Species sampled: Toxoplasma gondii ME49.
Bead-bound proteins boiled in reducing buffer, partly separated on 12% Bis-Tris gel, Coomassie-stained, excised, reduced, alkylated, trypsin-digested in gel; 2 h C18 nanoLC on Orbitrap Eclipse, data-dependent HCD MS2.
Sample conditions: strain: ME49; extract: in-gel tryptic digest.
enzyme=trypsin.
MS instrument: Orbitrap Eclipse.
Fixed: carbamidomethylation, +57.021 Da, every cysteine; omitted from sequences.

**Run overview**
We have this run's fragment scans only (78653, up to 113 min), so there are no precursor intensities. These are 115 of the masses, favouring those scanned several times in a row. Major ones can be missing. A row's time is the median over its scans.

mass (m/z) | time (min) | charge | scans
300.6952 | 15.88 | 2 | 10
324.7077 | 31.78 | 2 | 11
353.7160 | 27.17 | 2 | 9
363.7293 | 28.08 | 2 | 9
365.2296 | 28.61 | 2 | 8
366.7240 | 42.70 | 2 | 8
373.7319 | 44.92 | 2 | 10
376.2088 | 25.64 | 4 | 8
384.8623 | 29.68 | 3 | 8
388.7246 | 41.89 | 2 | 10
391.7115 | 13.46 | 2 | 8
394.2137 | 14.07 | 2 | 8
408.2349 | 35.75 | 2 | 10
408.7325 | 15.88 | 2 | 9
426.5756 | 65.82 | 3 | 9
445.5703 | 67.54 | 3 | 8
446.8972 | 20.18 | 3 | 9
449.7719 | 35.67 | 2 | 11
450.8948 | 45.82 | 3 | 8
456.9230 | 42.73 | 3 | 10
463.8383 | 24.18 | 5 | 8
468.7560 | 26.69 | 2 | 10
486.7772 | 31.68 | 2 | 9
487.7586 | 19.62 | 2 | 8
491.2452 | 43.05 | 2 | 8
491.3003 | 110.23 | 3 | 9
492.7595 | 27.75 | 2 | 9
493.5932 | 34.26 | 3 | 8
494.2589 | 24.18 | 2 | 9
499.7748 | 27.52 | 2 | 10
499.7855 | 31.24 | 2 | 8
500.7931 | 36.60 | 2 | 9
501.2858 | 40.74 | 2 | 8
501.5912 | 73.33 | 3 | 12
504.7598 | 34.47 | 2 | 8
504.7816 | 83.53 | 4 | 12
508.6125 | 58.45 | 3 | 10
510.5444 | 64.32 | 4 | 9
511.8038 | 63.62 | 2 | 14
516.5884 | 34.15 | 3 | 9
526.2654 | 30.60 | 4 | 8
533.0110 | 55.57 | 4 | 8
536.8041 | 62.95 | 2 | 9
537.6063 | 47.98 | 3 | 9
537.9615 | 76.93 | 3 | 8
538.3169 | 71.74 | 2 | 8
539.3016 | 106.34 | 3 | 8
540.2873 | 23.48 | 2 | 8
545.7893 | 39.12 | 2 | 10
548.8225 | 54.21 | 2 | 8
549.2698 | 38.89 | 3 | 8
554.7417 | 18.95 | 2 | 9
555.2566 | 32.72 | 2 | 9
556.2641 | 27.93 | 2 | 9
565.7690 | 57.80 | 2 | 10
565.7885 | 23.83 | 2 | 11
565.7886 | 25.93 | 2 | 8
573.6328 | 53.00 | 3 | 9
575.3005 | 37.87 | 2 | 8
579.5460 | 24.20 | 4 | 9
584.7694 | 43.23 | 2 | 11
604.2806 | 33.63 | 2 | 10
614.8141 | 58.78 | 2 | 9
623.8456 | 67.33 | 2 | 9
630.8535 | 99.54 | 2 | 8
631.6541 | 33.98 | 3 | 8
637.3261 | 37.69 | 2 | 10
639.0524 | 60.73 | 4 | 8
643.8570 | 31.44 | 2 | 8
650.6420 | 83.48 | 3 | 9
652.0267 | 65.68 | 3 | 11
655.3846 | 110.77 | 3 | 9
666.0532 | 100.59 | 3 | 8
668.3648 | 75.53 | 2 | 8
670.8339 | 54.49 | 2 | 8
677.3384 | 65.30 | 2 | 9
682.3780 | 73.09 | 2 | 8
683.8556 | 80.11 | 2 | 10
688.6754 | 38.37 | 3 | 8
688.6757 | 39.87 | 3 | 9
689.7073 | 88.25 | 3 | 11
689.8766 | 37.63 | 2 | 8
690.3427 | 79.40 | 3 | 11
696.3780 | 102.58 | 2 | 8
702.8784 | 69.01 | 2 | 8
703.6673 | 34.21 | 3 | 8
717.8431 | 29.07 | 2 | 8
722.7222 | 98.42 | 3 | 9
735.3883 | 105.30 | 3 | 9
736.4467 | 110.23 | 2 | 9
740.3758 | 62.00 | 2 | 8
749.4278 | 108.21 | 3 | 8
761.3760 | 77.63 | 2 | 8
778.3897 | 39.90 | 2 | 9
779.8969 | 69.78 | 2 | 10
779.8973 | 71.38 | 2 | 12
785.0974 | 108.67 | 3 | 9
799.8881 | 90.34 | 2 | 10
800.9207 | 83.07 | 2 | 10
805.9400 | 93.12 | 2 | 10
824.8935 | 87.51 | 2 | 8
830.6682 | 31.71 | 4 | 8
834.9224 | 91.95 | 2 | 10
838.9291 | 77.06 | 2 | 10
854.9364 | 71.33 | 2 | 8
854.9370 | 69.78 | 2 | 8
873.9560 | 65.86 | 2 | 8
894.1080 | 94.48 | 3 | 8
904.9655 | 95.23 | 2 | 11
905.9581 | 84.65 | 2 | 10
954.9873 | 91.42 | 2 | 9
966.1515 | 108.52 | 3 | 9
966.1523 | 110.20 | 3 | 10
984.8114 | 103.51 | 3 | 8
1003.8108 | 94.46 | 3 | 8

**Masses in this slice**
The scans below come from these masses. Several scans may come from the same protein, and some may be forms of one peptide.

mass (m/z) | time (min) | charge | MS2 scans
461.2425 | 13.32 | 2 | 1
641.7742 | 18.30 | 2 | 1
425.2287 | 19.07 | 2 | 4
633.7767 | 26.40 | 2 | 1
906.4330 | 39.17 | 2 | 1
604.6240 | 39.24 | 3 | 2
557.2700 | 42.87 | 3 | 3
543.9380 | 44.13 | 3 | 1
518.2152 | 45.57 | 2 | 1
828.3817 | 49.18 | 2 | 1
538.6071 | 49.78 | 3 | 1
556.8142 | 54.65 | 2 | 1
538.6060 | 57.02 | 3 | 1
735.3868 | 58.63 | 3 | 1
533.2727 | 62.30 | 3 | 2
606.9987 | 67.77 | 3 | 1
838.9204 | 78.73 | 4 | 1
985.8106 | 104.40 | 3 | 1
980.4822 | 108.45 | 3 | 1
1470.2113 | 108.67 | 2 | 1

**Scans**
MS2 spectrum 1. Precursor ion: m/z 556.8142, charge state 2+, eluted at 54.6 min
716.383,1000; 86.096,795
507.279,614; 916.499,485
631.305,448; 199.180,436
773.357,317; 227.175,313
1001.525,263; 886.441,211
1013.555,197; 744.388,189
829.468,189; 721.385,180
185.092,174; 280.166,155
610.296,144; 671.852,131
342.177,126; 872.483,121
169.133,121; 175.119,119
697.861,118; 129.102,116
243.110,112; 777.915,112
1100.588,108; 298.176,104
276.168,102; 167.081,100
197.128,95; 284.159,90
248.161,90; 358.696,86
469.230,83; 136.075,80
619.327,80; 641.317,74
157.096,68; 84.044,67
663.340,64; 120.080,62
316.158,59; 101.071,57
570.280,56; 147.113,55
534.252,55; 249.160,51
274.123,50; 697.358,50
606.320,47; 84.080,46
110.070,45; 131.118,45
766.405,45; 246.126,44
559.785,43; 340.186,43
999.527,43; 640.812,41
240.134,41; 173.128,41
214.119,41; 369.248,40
Putative peptide: VPSLPLEETK
P(correct): 0.99
Marked peaks:
  84.04 imm. E-H2O
  84.08 imm. K-NH3
  86.10 imm. L/I
  129.10 y1-H2O
  147.11 y1
  157.10 int. PS-CO
  167.08 int. PS-H2O
  169.13 a2
  185.09 int. PS
  197.13 b2
  248.16 y2
  280.17 int. PSL-H2O
  284.16 b3
  298.18 int. PSL
  340.19 int. PLE
  358.70 y6²⁺
  469.23 int. PLEE
  507.28 y9²⁺
  570.28 int. PLEET
  619.33 y5
  716.38 y6
  829.47 y7
  916.50 y8
  1013.56 y9
Further peaks fit a co-eluting peptide: ILVNQVEKLPEETR [z=3] - y1 175.12, b2 227.18, y2 276.17, y4 534.25, y5 631.31, y6 744.39, y7 872.48, y8 1001.53

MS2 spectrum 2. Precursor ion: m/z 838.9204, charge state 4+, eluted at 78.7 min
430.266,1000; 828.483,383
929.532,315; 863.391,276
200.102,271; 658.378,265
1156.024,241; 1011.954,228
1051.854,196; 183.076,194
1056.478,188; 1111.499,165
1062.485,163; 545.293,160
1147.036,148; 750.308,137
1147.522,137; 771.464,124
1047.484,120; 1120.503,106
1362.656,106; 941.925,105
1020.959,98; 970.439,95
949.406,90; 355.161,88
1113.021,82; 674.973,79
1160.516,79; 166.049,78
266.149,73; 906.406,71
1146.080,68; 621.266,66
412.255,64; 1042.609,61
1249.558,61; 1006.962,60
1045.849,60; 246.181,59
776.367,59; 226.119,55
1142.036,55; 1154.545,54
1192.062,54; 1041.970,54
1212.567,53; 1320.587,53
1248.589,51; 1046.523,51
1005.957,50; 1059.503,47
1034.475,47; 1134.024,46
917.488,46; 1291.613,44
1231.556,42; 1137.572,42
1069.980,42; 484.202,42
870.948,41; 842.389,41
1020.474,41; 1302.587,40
Putative peptide: AQPQEEHELPVCTPHEQAGTALTGLLDPSVK
P(correct): 0.99
Marked peaks:
  183.08 b2-NH3
  200.10 b2
  226.12 int. QP
  246.18 y2
  355.16 int. PQE
  412.26 y4-H2O
  430.27 y4
  484.20 int. PQEE
  545.29 y5
  621.27 int. PQEEH
  658.38 y6
  750.31 int. PQEEHE
  771.46 y7
  828.48 y8
  842.39 b23³⁺
  917.49 y18²⁺
  929.53 y9
  941.93 b16²⁺
  949.41 b8
  1005.96 b17²⁺
  1042.61 y10
  1051.85 y29³⁺
  1062.49 b9
  1069.98 b19²⁺
  1111.50 b20-H2O²⁺
  1120.50 b20²⁺
  1137.57 y22-NH3²⁺
  1146.08 y22²⁺
  1147.52 b21-NH3²⁺
  1156.02 b21²⁺
  1212.57 b22²⁺
  1291.61 b24²⁺

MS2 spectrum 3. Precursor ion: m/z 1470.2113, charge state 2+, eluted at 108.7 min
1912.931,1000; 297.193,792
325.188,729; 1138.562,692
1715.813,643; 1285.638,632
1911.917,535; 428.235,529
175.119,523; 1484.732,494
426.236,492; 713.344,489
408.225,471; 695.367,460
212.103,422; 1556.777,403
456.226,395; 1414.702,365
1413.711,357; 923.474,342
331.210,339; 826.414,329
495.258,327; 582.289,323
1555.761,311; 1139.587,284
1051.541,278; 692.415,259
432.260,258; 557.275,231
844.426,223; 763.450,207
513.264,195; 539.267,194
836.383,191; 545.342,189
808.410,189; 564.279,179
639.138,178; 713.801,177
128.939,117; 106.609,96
Putative peptide: MPGGLTSSLPSPVCAAQFSQCAFLTGVR
P(correct): 0.99
Marked peaks:
  175.12 y1
  212.10 int. PGG
  325.19 int. PGGL
  331.21 y3
  426.24 int. PGGLT
  428.24 a5
  432.26 y4
  456.23 b5
  513.26 int. PGGLTS
  539.27 b6-H2O
  545.34 y5
  557.28 b6
  692.42 y6
  763.45 y7
  826.41 b9-H2O
  844.43 b9
  923.47 y8
  1051.54 y9
  1138.56 y10
  1285.64 y11
  1413.71 y12
  1484.73 y13
  1555.76 y14
  1556.78 y14 iso1
  1715.81 y15
  1911.92 y17
  1912.93 y17 iso1

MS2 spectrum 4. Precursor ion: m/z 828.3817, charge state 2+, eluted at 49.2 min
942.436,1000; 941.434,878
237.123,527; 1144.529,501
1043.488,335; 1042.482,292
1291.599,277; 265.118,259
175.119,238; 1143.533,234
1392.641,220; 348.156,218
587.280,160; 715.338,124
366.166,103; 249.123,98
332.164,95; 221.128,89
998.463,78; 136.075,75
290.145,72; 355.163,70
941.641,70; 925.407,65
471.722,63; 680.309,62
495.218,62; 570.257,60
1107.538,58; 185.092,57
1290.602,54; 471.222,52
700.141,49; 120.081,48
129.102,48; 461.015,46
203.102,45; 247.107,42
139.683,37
Putative peptide: TYTFTTPEQPAEDR
P(correct): 0.99
Marked peaks:
  120.08 imm. F
  136.08 imm. Y
  175.12 y1
  185.09 int. TT-H2O
  203.10 int. TT
  221.13 int. TF-CO
  237.12 a2
  247.11 b2-H2O
  249.12 int. TF
  265.12 b2
  290.15 y2
  348.16 b3-H2O
  355.16 int. PEQ
  366.17 b3
  471.22 y8²⁺
  570.26 y5-NH3
  587.28 y5
  715.34 b6
  941.43 b8
  942.44 b8 iso1
  1042.48 y9
  1043.49 y9 iso1
  1143.53 y10
  1290.60 y11

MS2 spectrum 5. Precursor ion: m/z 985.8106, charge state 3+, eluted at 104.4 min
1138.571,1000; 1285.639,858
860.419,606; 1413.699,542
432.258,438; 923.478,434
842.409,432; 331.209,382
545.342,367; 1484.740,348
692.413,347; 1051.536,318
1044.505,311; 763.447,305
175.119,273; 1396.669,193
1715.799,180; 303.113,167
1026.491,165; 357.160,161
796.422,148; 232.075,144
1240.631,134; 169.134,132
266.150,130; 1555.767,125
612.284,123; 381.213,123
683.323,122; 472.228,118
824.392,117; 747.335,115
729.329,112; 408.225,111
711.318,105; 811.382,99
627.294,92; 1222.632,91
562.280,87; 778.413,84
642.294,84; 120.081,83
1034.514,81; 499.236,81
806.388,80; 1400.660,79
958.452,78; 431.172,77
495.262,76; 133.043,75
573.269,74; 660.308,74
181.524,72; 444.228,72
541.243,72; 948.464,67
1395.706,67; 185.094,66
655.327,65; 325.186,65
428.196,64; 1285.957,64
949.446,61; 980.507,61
Compared with scan 3, this peptide measures about 16.00 Da heavier. Recurring here: scan 3's y8, y9, y10, y11, y12, y13, y14 and y15. Shifted by that mass: scan 3's b5 to 472.23, b6 to 573.27, b9 to 860.42.
Putative peptide: M[Oxidation]PGGLTSSLPSPVCAAQFSQCAFLTGVR
P(correct): 0.99
Marked peaks:
  120.08 imm. F
  133.04 imm. C(cam)
  175.12 y1
  185.09 int. PS
  232.08 int. CA
  303.11 int. CAA
  325.19 int. PGGL
  331.21 y3
  357.16 int. PVC
  381.21 int. PSPV
  408.23 b5-CH4SO
  428.20 int. PVCA
  431.17 int. CAAQ
  432.26 y4
  444.23 a5
  472.23 b5
  499.24 int. PVCAA
  541.24 int. PSPVC
  545.34 y5
  573.27 b6
  612.28 int. PSPVCA
  627.29 int. PVCAAQ
  642.29 b7-H2O
  660.31 b7
  692.41 y6
  729.33 b8-H2O
  747.34 b8
  763.45 y7
  796.42 b9-CH4SO
  842.41 b9-H2O
  860.42 b9
  923.48 y8
  980.51 b11-CH4SO
  1026.49 b11-H2O
  1034.51 y9-NH3
  1044.51 b11
  1051.54 y9
  1138.57 y10
  1240.63 b13
  1285.64 y11
  1396.67 y12-NH3
  1400.66 b14
  1413.70 y12
  1484.74 y13
  1555.77 y14
  1715.80 y15

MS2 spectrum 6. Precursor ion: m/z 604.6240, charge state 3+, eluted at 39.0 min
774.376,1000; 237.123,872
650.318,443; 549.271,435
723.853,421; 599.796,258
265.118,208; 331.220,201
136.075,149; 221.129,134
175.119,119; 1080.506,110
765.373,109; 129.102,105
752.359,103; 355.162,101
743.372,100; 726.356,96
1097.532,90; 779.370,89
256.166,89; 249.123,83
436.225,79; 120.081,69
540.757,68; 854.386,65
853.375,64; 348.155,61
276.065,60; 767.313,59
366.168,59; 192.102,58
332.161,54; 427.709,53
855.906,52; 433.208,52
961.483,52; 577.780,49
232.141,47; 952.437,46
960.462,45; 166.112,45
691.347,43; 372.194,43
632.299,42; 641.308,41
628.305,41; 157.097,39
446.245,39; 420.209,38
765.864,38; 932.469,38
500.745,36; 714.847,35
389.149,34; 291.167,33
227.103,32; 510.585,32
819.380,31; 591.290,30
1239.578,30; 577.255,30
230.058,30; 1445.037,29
Compared with scan 4, the neutral mass is about 156.10 Da heavier. Recurring here: that scan's b2, b3 and y1. Moved by the same mass, divided by the ion's charge: that scan's y2 to 446.25 (y3 here), y5 to 743.37 (y6 here), y8²⁺ to 549.27 (y9²⁺ here).
Putative peptide: TYTFTTPEQPAEDRR
P(correct): 0.99
Marked peaks:
  120.08 imm. F
  136.08 imm. Y
  166.11 y2²⁺
  175.12 y1
  221.13 int. TF-CO
  227.10 int. PE
  237.12 a2
  249.12 int. TF
  265.12 b2
  331.22 y2
  348.16 b3-H2O
  355.16 int. PEQ
  366.17 b3
  372.19 y6²⁺
  427.71 y7-NH3²⁺
  436.23 y7²⁺
  446.25 y3
  500.75 y8²⁺
  540.76 y9-NH3²⁺
  549.27 y9²⁺
  599.80 y10²⁺
  641.31 y11-H2O²⁺
  650.32 y11²⁺
  714.85 y12-H2O²⁺
  723.85 y12²⁺
  726.36 y6-NH3
  743.37 y6
  765.37 y13-H2O²⁺
  765.86 y13-NH3²⁺
  774.38 y13²⁺
  819.38 b14²⁺
  855.91 y14²⁺
  1080.51 y9-NH3
  1097.53 y9

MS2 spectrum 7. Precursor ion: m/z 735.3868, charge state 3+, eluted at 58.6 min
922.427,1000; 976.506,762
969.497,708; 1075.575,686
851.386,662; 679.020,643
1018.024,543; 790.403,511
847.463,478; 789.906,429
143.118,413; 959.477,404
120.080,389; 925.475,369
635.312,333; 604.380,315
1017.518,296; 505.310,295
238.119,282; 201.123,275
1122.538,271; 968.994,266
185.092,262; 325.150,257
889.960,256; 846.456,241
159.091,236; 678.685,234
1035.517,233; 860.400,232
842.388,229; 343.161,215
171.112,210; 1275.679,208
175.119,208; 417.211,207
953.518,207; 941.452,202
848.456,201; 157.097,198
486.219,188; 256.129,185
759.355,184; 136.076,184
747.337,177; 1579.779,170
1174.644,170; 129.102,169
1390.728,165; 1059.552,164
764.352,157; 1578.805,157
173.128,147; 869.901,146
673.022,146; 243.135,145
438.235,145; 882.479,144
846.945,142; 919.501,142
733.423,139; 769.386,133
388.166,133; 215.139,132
Putative peptide: AVPSASLSTDTVVENEVTTRK
P(correct): 0.99
Marked peaks:
  129.10 y1-H2O
  143.12 a2
  171.11 b2
  238.12 int. PSA-H2O
  256.13 int. PSA
  325.15 int. VEN-H2O
  343.16 int. VEN
  505.31 y4
  604.38 y5
  678.69 y19³⁺
  733.42 y6
  789.91 y14²⁺
  790.40 y14²⁺ iso1
  846.46 y15²⁺
  847.46 y7
  889.96 y16²⁺
  925.48 y17²⁺
  959.48 y8-NH3
  968.99 y18²⁺
  976.51 y8
  1017.52 y19²⁺
  1018.02 y19²⁺ iso1
  1075.58 y9
  1174.64 y10
  1275.68 y11
  1390.73 y12
  1578.81 y14

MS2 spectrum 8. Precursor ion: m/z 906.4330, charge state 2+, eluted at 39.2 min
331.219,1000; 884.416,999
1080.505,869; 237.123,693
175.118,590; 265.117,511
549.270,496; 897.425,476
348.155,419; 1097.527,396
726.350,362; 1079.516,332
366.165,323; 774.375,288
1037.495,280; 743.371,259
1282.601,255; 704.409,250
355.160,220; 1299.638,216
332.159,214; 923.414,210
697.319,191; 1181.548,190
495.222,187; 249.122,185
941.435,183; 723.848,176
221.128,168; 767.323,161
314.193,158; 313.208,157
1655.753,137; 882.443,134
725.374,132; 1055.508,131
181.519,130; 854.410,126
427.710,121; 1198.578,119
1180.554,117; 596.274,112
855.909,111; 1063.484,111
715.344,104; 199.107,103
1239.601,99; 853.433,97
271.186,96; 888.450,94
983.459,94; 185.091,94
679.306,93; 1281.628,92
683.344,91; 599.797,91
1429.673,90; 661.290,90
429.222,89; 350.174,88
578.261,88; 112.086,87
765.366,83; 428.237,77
Same neutral mass as scan 6, in a different charge state and at about the same time. Recurring here: that scan's y2, y6, y9, y9²⁺, y10²⁺, y12²⁺, y13²⁺ and y14²⁺.
Putative peptide: TYTFTTPEQPAEDRR
P(correct): 0.99
Marked peaks:
  112.09 imm. R-NH3
  175.12 y1
  199.11 int. TP
  221.13 int. TF-CO
  237.12 a2
  249.12 int. TF
  265.12 b2
  313.21 y2-H2O
  314.19 y2-NH3
  331.22 y2
  348.16 b3-H2O
  355.16 int. PEQ
  366.17 b3
  427.71 y7-NH3²⁺
  428.24 y3-H2O
  429.22 y3-NH3
  495.22 b4-H2O
  549.27 y9²⁺
  596.27 b5-H2O
  599.80 y10²⁺
  697.32 b6-H2O
  715.34 b6
  723.85 y12²⁺
  725.37 y6-H2O
  726.35 y6-NH3
  743.37 y6
  765.37 y13-H2O²⁺
  774.38 y13²⁺
  853.43 y7-H2O
  854.41 y7-NH3
  855.91 y14²⁺
  897.43 parent-H2O²⁺
  923.41 b8-H2O
  941.44 b8
  983.46 y8-NH3
  1079.52 y9-H2O
  1080.51 y9-NH3
  1097.53 y9
  1180.55 y10-H2O
  1181.55 y10-NH3
  1198.58 y10
  1281.63 y11-H2O
  1282.60 y11-NH3
  1299.64 y11
  1429.67 y12-NH3

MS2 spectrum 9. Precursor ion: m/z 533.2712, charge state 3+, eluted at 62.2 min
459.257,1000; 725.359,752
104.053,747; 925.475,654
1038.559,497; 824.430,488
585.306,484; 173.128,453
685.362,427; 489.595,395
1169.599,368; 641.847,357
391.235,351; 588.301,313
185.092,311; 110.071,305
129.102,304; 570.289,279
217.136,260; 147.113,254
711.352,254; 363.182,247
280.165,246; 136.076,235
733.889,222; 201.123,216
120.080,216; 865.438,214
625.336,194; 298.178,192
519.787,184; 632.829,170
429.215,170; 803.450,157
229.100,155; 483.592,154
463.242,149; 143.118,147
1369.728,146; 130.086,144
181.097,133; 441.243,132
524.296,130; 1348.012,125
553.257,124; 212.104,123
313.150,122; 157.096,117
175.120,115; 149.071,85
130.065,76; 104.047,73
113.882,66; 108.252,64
Putative peptide: MPSIMLTVHEPNTK
P(correct): 0.90
Marked peaks:
  104.05 imm. M
  110.07 imm. H
  129.10 y1-H2O
  130.09 y1-NH3
  147.11 y1
  157.10 int. PS-CO
  173.13 int. SI-CO
  185.09 int. PS
  201.12 int. SI
  212.10 int. PN
  229.10 b2
  280.17 int. PSI-H2O
  298.18 int. PSI
  313.15 int. PNT
  363.18 y6²⁺
  429.22 b4
  441.24 y4-H2O
  459.26 y4
  463.24 y8²⁺
  489.60 y13³⁺
  519.79 y9²⁺
  570.29 b10²⁺
  585.31 y10²⁺
  588.30 y5
  641.85 y11²⁺
  685.36 y12²⁺
  725.36 y6
  733.89 y13²⁺
  824.43 y7
  925.48 y8
  1038.56 y9
  1169.60 y10
  1369.73 y12

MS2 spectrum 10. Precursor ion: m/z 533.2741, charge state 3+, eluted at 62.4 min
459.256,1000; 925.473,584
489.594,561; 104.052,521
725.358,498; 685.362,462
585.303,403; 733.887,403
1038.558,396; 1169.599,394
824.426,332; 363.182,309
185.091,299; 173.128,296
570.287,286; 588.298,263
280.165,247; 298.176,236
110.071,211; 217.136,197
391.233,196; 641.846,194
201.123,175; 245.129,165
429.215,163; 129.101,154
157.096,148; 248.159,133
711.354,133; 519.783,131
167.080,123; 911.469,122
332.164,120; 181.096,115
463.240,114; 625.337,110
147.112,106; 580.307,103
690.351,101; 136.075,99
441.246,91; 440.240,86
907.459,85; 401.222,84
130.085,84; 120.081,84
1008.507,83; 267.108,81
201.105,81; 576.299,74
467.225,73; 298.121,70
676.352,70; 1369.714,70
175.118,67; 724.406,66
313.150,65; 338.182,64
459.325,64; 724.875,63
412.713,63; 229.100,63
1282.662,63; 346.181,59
The same precursor as scan 9 and at about the same time. Shared peaks include scan 9's y9²⁺, y10, y10²⁺, y11²⁺, y12, y12²⁺, y13²⁺ and y13³⁺.
Putative peptide: MPSIMLTVHEPNTK
P(correct): 0.99
Marked peaks:
  104.05 imm. M
  110.07 imm. H
  129.10 y1-H2O
  130.09 y1-NH3
  147.11 y1
  157.10 int. PS-CO
  167.08 int. PS-H2O
  173.13 int. SI-CO
  185.09 int. PS
  201.11 a2
  201.12 int. SI
  229.10 b2
  248.16 y2
  267.11 int. HE
  280.17 int. PSI-H2O
  298.12 b3-H2O
  298.18 int. PSI
  313.15 int. PNT
  332.16 int. SIM
  338.18 int. TVH
  346.18 int. MLT
  363.18 y6²⁺
  401.22 a4
  412.71 y7²⁺
  429.22 b4
  441.25 y4-H2O
  459.26 y4
  463.24 y8²⁺
  467.23 int. TVHE
  489.59 y13³⁺
  519.78 y9²⁺
  570.29 b10²⁺
  576.30 y10-H2O²⁺
  585.30 y10²⁺
  588.30 y5
  641.85 y11²⁺
  676.35 y12-H2O²⁺
  685.36 y12²⁺
  724.88 y13-H2O²⁺
  725.36 y6
  733.89 y13²⁺
  824.43 y7
  907.46 y8-H2O
  925.47 y8
  1038.56 y9
  1169.60 y10
  1369.71 y12

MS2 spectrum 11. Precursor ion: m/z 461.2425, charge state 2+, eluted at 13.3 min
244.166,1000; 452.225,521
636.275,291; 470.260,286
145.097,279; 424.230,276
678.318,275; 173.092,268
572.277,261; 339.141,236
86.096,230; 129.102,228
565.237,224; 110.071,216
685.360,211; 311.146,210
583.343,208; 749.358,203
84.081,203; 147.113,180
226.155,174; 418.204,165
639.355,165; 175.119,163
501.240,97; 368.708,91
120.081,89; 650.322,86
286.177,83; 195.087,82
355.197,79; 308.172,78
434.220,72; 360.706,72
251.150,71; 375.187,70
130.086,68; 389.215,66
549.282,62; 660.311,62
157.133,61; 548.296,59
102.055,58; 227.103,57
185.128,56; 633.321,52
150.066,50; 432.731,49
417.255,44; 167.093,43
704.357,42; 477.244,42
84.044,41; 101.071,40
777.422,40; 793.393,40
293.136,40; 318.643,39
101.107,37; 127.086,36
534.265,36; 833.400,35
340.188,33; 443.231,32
Putative peptide: GSGHLPEPK
P(correct): 0.99
Marked peaks:
  84.04 imm. E-H2O
  84.08 imm. K-NH3
  86.10 imm. L/I
  101.11 imm. K
  102.06 imm. E
  110.07 imm. H
  129.10 y1-H2O
  130.09 y1-NH3
  147.11 y1
  167.09 int. GH-CO
  195.09 int. GH
  226.16 y2-H2O
  227.10 int. PE
  244.17 y2
  251.15 int. HL
  308.17 int. GHL
  311.15 a4
  339.14 b4
  340.19 int. LPE
  355.20 y3-H2O
  360.71 y6²⁺
  389.22 y7²⁺
  424.23 a5
  432.73 y8²⁺
  434.22 b5-H2O
  452.23 b5
  470.26 y4
  477.24 int. HLPE
  549.28 b6
  583.34 y5
  650.32 a7
  660.31 b7-H2O
  678.32 b7
  777.42 y7

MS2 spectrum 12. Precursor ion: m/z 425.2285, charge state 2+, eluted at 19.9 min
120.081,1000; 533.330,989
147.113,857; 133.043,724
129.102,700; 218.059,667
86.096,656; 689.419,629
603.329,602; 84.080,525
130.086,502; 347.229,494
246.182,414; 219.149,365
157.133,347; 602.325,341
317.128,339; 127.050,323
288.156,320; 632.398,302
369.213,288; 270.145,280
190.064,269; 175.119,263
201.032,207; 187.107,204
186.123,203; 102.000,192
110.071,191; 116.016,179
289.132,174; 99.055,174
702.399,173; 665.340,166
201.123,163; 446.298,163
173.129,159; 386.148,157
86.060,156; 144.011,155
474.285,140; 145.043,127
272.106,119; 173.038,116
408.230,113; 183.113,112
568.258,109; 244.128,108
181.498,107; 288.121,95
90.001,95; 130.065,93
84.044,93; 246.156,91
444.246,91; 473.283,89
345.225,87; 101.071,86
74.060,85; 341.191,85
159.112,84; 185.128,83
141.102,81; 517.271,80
Putative peptide: CGVSVTVK
P(correct): 0.99
Marked peaks:
  74.06 imm. T
  84.08 imm. K-NH3
  129.10 y1-H2O
  130.09 y1-NH3
  133.04 a1
  147.11 y1
  190.06 a2
  218.06 b2
  244.13 int. GVS
  246.18 y2
  270.15 int. SVT-H2O
  288.16 int. SVT
  289.13 a3
  317.13 b3
  347.23 y3
  386.15 b4-H2O
  446.30 y4
  533.33 y5
  632.40 y6
  689.42 y7

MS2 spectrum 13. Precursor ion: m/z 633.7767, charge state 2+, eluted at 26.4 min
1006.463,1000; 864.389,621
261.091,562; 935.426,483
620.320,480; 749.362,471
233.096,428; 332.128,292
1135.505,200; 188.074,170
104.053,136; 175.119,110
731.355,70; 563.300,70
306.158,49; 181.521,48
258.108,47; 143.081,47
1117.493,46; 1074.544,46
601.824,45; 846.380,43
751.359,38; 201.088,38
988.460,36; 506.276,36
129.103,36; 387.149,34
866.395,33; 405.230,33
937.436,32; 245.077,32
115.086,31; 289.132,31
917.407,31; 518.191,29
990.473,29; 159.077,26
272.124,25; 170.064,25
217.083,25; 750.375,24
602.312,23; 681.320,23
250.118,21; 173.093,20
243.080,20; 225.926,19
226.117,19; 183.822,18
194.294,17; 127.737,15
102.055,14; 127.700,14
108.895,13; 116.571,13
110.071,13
Putative peptide: MEAADEGGTVMR
P(correct): 0.99
Marked peaks:
  102.06 imm. E
  104.05 imm. M
  115.09 int. AA-CO
  143.08 int. AA
  159.08 int. GT
  173.09 int. EA-CO
  175.12 y1
  201.09 int. EA
  217.08 int. DE-CO
  233.10 a2
  243.08 b2-H2O
  245.08 int. DE
  258.11 int. AAD
  261.09 b2
  272.12 int. EAA
  289.13 y2-NH3
  306.16 y2
  332.13 b3
  387.15 int. EAAD
  405.23 y3
  506.28 y4
  518.19 b5
  563.30 y5
  602.31 y6-H2O
  620.32 y6
  731.36 y7-H2O
  749.36 y7
  846.38 y8-H2O
  864.39 y8
  917.41 y9-H2O
  935.43 y9
  988.46 y10-H2O
  1006.46 y10
  1117.49 y11-H2O
  1135.51 y11

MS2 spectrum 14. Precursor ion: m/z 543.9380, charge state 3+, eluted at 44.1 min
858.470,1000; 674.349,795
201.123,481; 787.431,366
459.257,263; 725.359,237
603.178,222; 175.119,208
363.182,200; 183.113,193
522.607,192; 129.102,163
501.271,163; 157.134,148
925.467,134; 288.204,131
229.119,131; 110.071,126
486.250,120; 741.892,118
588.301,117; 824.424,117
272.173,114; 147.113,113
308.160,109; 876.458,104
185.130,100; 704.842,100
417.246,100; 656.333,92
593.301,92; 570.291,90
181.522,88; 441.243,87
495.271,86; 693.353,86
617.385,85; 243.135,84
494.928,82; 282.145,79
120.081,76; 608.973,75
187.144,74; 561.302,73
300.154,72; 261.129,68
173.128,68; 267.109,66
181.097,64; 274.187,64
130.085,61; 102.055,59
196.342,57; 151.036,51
Relative to scan 10, the neutral mass is about 31.99 Da heavier. The peaks in common include that scan's y1, y4, y5, y6, y6²⁺, y7 and y8.
Putative peptide: M[Oxidation]PSIM[Oxidation]LTVHEPNTK
P(correct): 0.99
Marked peaks:
  102.06 imm. E
  110.07 imm. H
  129.10 y1-H2O
  130.09 y1-NH3
  147.11 y1
  181.10 b2-CH4SO
  363.18 y6²⁺
  441.24 y4-H2O
  459.26 y4
  494.93 y13³⁺
  522.61 parent-CH4SO³⁺
  561.30 y10-CH4SO²⁺
  570.29 y5-H2O
  588.30 y5
  593.30 y10²⁺
  693.35 y12²⁺
  725.36 y6
  741.89 y13²⁺
  824.42 y7
  925.47 y8

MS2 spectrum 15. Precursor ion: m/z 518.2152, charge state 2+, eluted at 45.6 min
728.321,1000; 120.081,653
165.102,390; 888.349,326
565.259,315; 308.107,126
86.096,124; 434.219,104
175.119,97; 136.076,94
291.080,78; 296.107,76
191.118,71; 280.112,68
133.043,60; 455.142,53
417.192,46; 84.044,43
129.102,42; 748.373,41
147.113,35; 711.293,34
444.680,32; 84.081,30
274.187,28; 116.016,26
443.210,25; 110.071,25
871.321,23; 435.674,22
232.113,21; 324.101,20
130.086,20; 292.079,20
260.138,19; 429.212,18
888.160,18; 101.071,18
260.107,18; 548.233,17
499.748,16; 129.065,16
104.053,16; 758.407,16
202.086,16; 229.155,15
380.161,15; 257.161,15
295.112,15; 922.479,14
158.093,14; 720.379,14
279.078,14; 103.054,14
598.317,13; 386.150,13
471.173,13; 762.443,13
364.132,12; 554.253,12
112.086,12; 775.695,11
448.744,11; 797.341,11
Putative peptide: FCYMCVR
P(correct): 0.99
Marked peaks:
  104.05 imm. M
  112.09 imm. R-NH3
  120.08 imm. F
  133.04 imm. C(cam)
  136.08 imm. Y
  158.09 y1-NH3
  175.12 y1
  232.11 int. CV-CO
  257.16 y2-NH3
  260.11 int. CV
  274.19 y2
  280.11 a2
  292.08 int. MC
  295.11 int. YM
  296.11 int. CY-CO
  308.11 b2
  324.10 int. CY
  417.19 y3-NH3
  434.22 y3
  444.68 y6²⁺
  455.14 int. CYM
  471.17 b3
  548.23 y4-NH3
  565.26 y4
  711.29 y5-NH3
  728.32 y5
  871.32 y6-NH3
  888.35 y6

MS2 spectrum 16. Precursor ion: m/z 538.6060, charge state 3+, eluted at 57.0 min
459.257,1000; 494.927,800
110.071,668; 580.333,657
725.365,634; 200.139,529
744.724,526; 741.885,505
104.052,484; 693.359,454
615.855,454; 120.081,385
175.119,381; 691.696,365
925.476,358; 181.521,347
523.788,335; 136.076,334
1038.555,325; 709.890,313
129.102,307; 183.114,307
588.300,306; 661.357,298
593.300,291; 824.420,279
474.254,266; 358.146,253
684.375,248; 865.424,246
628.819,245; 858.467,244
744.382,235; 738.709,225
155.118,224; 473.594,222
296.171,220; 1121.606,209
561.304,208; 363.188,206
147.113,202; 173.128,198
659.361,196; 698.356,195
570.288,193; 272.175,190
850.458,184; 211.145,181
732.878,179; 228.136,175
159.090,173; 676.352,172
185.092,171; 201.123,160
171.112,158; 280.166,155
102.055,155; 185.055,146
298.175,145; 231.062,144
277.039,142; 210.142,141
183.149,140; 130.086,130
Relative to scan 14, this peptide measures about 16.00 Da lighter. The peaks in common include scan 14's y6, y6²⁺, y7, y8, y10²⁺, y12²⁺, y13²⁺ and y13³⁺.
Putative peptide: MPSIM[Oxidation]LTVHEPNTK
P(correct): 0.99
Marked peaks:
  102.06 imm. E
  104.05 imm. M
  110.07 imm. H
  129.10 y1-H2O
  130.09 y1-NH3
  147.11 y1
  280.17 int. PSI-H2O
  298.18 int. PSI
  363.19 y6²⁺
  459.26 y4
  494.93 y13³⁺
  561.30 y10-CH4SO²⁺
  570.29 y5-H2O
  588.30 y5
  593.30 y10²⁺
  661.36 y12-CH4SO²⁺
  693.36 y12²⁺
  709.89 y13-CH4SO²⁺
  725.37 y6
  732.88 y13-H2O²⁺
  741.89 y13²⁺
  824.42 y7
  925.48 y8
  1038.56 y9

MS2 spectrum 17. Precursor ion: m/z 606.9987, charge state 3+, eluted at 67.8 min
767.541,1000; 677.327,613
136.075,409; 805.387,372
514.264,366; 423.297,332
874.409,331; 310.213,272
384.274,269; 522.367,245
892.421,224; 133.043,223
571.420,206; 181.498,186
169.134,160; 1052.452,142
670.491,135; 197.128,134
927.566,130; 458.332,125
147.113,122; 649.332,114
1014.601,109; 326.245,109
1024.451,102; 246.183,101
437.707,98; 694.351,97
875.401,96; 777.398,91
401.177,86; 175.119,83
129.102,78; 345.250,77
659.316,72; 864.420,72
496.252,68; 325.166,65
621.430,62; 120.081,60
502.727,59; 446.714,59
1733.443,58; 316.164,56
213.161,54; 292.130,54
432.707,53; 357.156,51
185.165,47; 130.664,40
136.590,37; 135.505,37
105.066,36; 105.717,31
Putative peptide: ERDIYQSCPVIIVVK
P(correct): 0.99
Marked peaks:
  129.10 y1-H2O
  133.04 imm. C(cam)
  136.08 imm. Y
  147.11 y1
  169.13 int. PV-CO
  185.17 int. VI-CO
  197.13 int. PV
  213.16 int. VI
  246.18 y2
  292.13 int. YQ
  310.21 int. PVI
  326.25 int. VII
  345.25 y3
  384.27 y7²⁺
  401.18 b3
  423.30 int. PVII
  437.71 b7-H2O²⁺
  446.71 b7²⁺
  458.33 y4
  496.25 b4-H2O
  514.26 b4
  522.37 int. PVIIV
  571.42 y5
  649.33 a5
  659.32 b5-H2O
  670.49 y6
  677.33 b5
  767.54 y7
  805.39 b6
  864.42 a7
  874.41 b7-H2O
  875.40 b7-NH3
  892.42 b7
  927.57 y8
  1014.60 y9
  1024.45 a8
  1052.45 b8

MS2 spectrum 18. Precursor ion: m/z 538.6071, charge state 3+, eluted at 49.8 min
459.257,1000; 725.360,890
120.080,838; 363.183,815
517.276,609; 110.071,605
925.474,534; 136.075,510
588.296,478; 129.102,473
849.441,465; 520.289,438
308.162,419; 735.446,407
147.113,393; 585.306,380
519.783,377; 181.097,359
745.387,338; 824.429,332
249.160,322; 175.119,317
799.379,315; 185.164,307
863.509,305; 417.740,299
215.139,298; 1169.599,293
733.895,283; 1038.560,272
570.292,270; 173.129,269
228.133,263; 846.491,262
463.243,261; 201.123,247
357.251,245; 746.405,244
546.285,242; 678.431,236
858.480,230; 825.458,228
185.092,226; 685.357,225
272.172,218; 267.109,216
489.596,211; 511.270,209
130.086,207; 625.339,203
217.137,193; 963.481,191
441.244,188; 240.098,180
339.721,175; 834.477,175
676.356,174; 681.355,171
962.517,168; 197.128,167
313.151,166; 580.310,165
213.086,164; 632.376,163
Same precursor as scan 16, but 7 min earlier. A modification may sit on another residue here, which would move the fragments between the two sites. Recurring here: that scan's y1, y4, y5, y6, y6²⁺, y7, y8 and y9.
Putative peptide: M[Oxidation]PSIMLTVHEPNTK
P(correct): 0.99
Marked peaks:
  110.07 imm. H
  129.10 y1-H2O
  130.09 y1-NH3
  147.11 y1
  181.10 b2-CH4SO
  313.15 int. PNT
  363.18 y6²⁺
  441.24 y4-H2O
  459.26 y4
  463.24 y8²⁺
  489.60 y13³⁺
  511.27 y9-NH3²⁺
  517.28 parent-CH4SO³⁺
  519.78 y9²⁺
  520.29 y9²⁺ iso1
  570.29 y5-H2O
  585.31 y10²⁺
  588.30 y5
  625.34 b6-CH4SO
  676.36 y12-H2O²⁺
  685.36 y12²⁺
  725.36 y6
  733.90 y13²⁺
  824.43 y7
  825.46 b8-CH4SO
  925.47 y8
  962.52 b9-CH4SO
  1038.56 y9
  1169.60 y10

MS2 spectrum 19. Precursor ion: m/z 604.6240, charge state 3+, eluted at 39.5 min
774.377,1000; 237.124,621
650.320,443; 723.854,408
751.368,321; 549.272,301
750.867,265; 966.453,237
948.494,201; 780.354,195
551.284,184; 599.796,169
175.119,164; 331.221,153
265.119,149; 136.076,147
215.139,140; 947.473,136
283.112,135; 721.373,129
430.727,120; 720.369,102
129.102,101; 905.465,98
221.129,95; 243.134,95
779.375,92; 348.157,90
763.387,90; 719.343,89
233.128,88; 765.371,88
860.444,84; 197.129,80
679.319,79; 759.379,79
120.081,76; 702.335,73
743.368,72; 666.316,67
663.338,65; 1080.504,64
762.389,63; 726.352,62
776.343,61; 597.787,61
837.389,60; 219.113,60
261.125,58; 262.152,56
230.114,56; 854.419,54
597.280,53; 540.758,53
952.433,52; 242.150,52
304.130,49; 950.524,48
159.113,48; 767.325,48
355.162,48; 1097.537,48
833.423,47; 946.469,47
The same precursor as scan 6. Recurring here: scan 6's y1, y2, y9, y9²⁺, y10²⁺, y11²⁺, y12²⁺ and y13²⁺.
Putative peptide: TYTFTTPEQPAEDRR
P(correct): 0.99
Marked peaks:
  120.08 imm. F
  136.08 imm. Y
  175.12 y1
  237.12 a2
  265.12 b2
  331.22 y2
  348.16 b3-H2O
  355.16 int. PEQ
  540.76 y9-NH3²⁺
  549.27 y9²⁺
  599.80 y10²⁺
  650.32 y11²⁺
  723.85 y12²⁺
  726.35 y6-NH3
  765.37 y13-H2O²⁺
  774.38 y13²⁺
  854.42 y7-NH3
  1080.50 y9-NH3
  1097.54 y9

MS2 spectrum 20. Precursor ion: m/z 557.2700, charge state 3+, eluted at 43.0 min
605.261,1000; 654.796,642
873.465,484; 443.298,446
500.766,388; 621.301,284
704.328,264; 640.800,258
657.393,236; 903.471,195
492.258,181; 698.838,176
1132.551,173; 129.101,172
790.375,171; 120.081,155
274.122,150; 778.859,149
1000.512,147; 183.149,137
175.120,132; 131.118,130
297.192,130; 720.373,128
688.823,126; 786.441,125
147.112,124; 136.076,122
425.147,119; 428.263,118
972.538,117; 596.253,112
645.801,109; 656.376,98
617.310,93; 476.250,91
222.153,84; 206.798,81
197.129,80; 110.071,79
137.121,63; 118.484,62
Putative peptide: LCYTCVSEVDPAKK
P(correct): 0.99
Marked peaks:
  129.10 y1-H2O
  136.08 imm. Y
  147.11 y1
  222.15 y4²⁺
  274.12 b2
  297.19 int. PAK
  425.15 int. CYT
  443.30 y4
  617.31 y11²⁺
  657.39 y6
  698.84 y12²⁺
  778.86 y13²⁺
  786.44 y7
  873.47 y8
  972.54 y9
  1132.55 y10

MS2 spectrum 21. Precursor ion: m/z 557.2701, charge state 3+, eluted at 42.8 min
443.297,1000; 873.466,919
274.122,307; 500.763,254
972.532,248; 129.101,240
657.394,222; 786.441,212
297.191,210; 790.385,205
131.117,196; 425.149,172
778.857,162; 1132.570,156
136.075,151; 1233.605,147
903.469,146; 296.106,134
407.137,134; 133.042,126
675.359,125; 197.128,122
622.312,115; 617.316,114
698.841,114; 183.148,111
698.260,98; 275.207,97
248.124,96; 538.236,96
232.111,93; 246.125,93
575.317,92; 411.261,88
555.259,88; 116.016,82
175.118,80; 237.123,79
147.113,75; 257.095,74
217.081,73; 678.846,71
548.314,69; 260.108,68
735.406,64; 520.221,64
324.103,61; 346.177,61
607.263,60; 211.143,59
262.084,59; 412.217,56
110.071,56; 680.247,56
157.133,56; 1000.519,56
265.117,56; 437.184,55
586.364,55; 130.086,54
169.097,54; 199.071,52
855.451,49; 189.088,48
Same precursor as scan 20 and at about the same time. The peaks in common include that scan's y6, y7, y8, y9, y10, y11²⁺, y12²⁺ and y13²⁺.
Putative peptide: LCYTCVSEVDPAKK
P(correct): 0.99
Marked peaks:
  129.10 y1-H2O
  130.09 y1-NH3
  133.04 imm. C(cam)
  136.08 imm. Y
  147.11 y1
  169.10 int. PA
  189.09 int. SE-CO
  199.07 int. SE-H2O
  217.08 int. SE
  232.11 int. CV-CO
  237.12 int. YT-CO
  246.13 a2
  260.11 int. CV
  262.08 int. TC
  265.12 int. YT
  274.12 b2
  275.21 y2
  296.11 int. CY-CO
  297.19 int. PAK
  324.10 int. CY
  407.14 int. CYT-H2O
  412.22 int. DPAK
  425.15 int. CYT
  437.18 b3
  443.30 y4
  520.22 b4-H2O
  538.24 b4
  617.32 y11²⁺
  657.39 y6
  680.25 b5-H2O
  698.26 b5
  698.84 y12²⁺
  778.86 y13²⁺
  786.44 y7
  855.45 y8-H2O
  873.47 y8
  972.53 y9
  1132.57 y10
  1233.61 y11

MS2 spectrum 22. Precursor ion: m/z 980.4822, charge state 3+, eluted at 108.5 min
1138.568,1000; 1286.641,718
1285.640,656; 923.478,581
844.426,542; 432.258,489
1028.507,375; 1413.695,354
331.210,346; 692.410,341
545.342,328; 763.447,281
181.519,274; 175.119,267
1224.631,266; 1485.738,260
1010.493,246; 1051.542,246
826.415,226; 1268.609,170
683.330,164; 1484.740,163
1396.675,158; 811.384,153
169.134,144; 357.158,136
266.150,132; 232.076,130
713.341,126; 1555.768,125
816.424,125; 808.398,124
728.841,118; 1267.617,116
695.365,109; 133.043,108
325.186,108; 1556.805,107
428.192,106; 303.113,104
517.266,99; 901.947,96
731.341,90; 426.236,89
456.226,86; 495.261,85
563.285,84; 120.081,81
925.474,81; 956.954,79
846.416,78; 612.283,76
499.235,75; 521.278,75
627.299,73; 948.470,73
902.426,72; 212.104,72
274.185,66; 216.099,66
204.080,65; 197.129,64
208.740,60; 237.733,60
The same neutral mass as scan 3, at another charge and at about the same time. Shared peaks include that scan's y7, y8, y9, y10, y11, y12, y13 and y14.
Putative peptide: MPGGLTSSLPSPVCAAQFSQCAFLTGVR
P(correct): 0.99
Marked peaks:
  120.08 imm. F
  133.04 imm. C(cam)
  169.13 int. PV-CO
  175.12 y1
  197.13 int. PV
  204.08 int. CA-CO
  212.10 int. PGG
  216.10 int. SQ
  232.08 int. CA
  274.19 y2
  303.11 int. CAA
  325.19 int. PGGL
  331.21 y3
  357.16 int. PVC
  426.24 int. PGGLT
  432.26 y4
  456.23 b5
  499.24 int. PVCAA
  517.27 y9-H2O²⁺
  545.34 y5
  612.28 int. PSPVCA
  692.41 y6
  731.34 b8
  763.45 y7
  826.42 b9-H2O
  844.43 b9
  923.48 y8
  1010.49 b11-H2O
  1028.51 b11
  1051.54 y9
  1138.57 y10
  1224.63 b13
  1267.62 y11-H2O
  1268.61 y11-NH3
  1285.64 y11
  1286.64 y11 iso1
  1396.68 y12-NH3
  1413.70 y12
  1484.74 y13
  1485.74 y13 iso1
  1555.77 y14

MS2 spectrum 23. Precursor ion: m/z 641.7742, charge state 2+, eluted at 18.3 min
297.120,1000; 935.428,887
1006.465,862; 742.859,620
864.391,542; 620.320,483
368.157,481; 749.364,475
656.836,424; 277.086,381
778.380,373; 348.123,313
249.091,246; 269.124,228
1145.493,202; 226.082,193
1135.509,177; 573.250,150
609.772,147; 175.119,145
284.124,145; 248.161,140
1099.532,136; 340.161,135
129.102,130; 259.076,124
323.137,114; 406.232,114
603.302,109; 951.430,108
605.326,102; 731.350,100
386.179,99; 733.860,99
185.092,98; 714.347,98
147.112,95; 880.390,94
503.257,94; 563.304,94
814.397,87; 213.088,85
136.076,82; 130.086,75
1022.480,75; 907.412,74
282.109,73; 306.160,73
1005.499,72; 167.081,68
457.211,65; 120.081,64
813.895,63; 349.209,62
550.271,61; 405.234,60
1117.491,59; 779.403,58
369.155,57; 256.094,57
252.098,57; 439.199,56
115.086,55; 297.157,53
Relative to scan 13, the neutral mass is about 15.99 Da heavier. The peaks in common include that scan's y3, y5, y6, y7, y8, y9, y10 and y11. Moved by the same mass: that scan's b2 to 277.09, b3 to 348.12.
Putative peptide: M[Oxidation]EAADEGGTVMR
P(correct): 0.99
Marked peaks:
  175.12 y1
  213.09 b2-CH4SO
  249.09 a2
  259.08 b2-H2O
  277.09 b2
  284.12 b3-CH4SO
  306.16 y2
  348.12 b3
  405.23 y3
  563.30 y5
  609.77 parent-CH4SO²⁺
  620.32 y6
  731.35 y7-H2O
  749.36 y7
  864.39 y8
  935.43 y9
  1006.47 y10
  1117.49 y11-H2O
  1135.51 y11

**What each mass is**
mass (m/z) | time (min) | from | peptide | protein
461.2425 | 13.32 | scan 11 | GSGHLPEPK | SRS44
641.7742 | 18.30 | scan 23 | M[Oxidation]EAADEGGTVMR | SRS44
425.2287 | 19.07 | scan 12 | CGVSVTVK | SRS44
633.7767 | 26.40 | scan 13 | MEAADEGGTVMR | SRS44
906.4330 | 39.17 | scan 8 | TYTFTTPEQPAEDRR | SRS44
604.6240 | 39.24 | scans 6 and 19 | TYTFTTPEQPAEDRR | SRS44
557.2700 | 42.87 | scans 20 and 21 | LCYTCVSEVDPAKK | SRS44
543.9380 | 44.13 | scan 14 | M[Oxidation]PSIM[Oxidation]LTVHEPNTK | SRS44
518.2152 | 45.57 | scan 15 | FCYMCVR | SRS44
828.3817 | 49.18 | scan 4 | TYTFTTPEQPAEDR | SRS44
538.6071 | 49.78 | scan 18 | M[Oxidation]PSIMLTVHEPNTK | SRS44
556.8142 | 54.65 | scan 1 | VPSLPLEETK | SRS44
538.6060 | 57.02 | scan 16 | MPSIM[Oxidation]LTVHEPNTK | SRS44
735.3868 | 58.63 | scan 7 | AVPSASLSTDTVVENEVTTRK | SRS44
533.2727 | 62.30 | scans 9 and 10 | MPSIMLTVHEPNTK | SRS44
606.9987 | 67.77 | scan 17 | ERDIYQSCPVIIVVK | SRS44
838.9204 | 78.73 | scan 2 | AQPQEEHELPVCTPHEQAGTALTGLLDPSVK | SRS44
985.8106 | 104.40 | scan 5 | M[Oxidation]PGGLTSSLPSPVCAAQFSQCAFLTGVR | SRS44
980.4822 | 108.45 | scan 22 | MPGGLTSSLPSPVCAAQFSQCAFLTGVR | SRS44
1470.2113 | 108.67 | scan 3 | MPGGLTSSLPSPVCAAQFSQCAFLTGVR | SRS44

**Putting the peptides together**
- Scans 1, 2, 3, 4, 5, 6, 7, 8, 9, 10, 11, 12, 13, 14, 15, 16, 17, 18, 19, 20, 21, 22 and 23: 13 peptides of SAG-related sequence SRS44 (SRS44, S8EZL1). These scans cover residues 1211-1299, 1351-1371, 1376-1407 and 1412-1453 of its 2451 residues.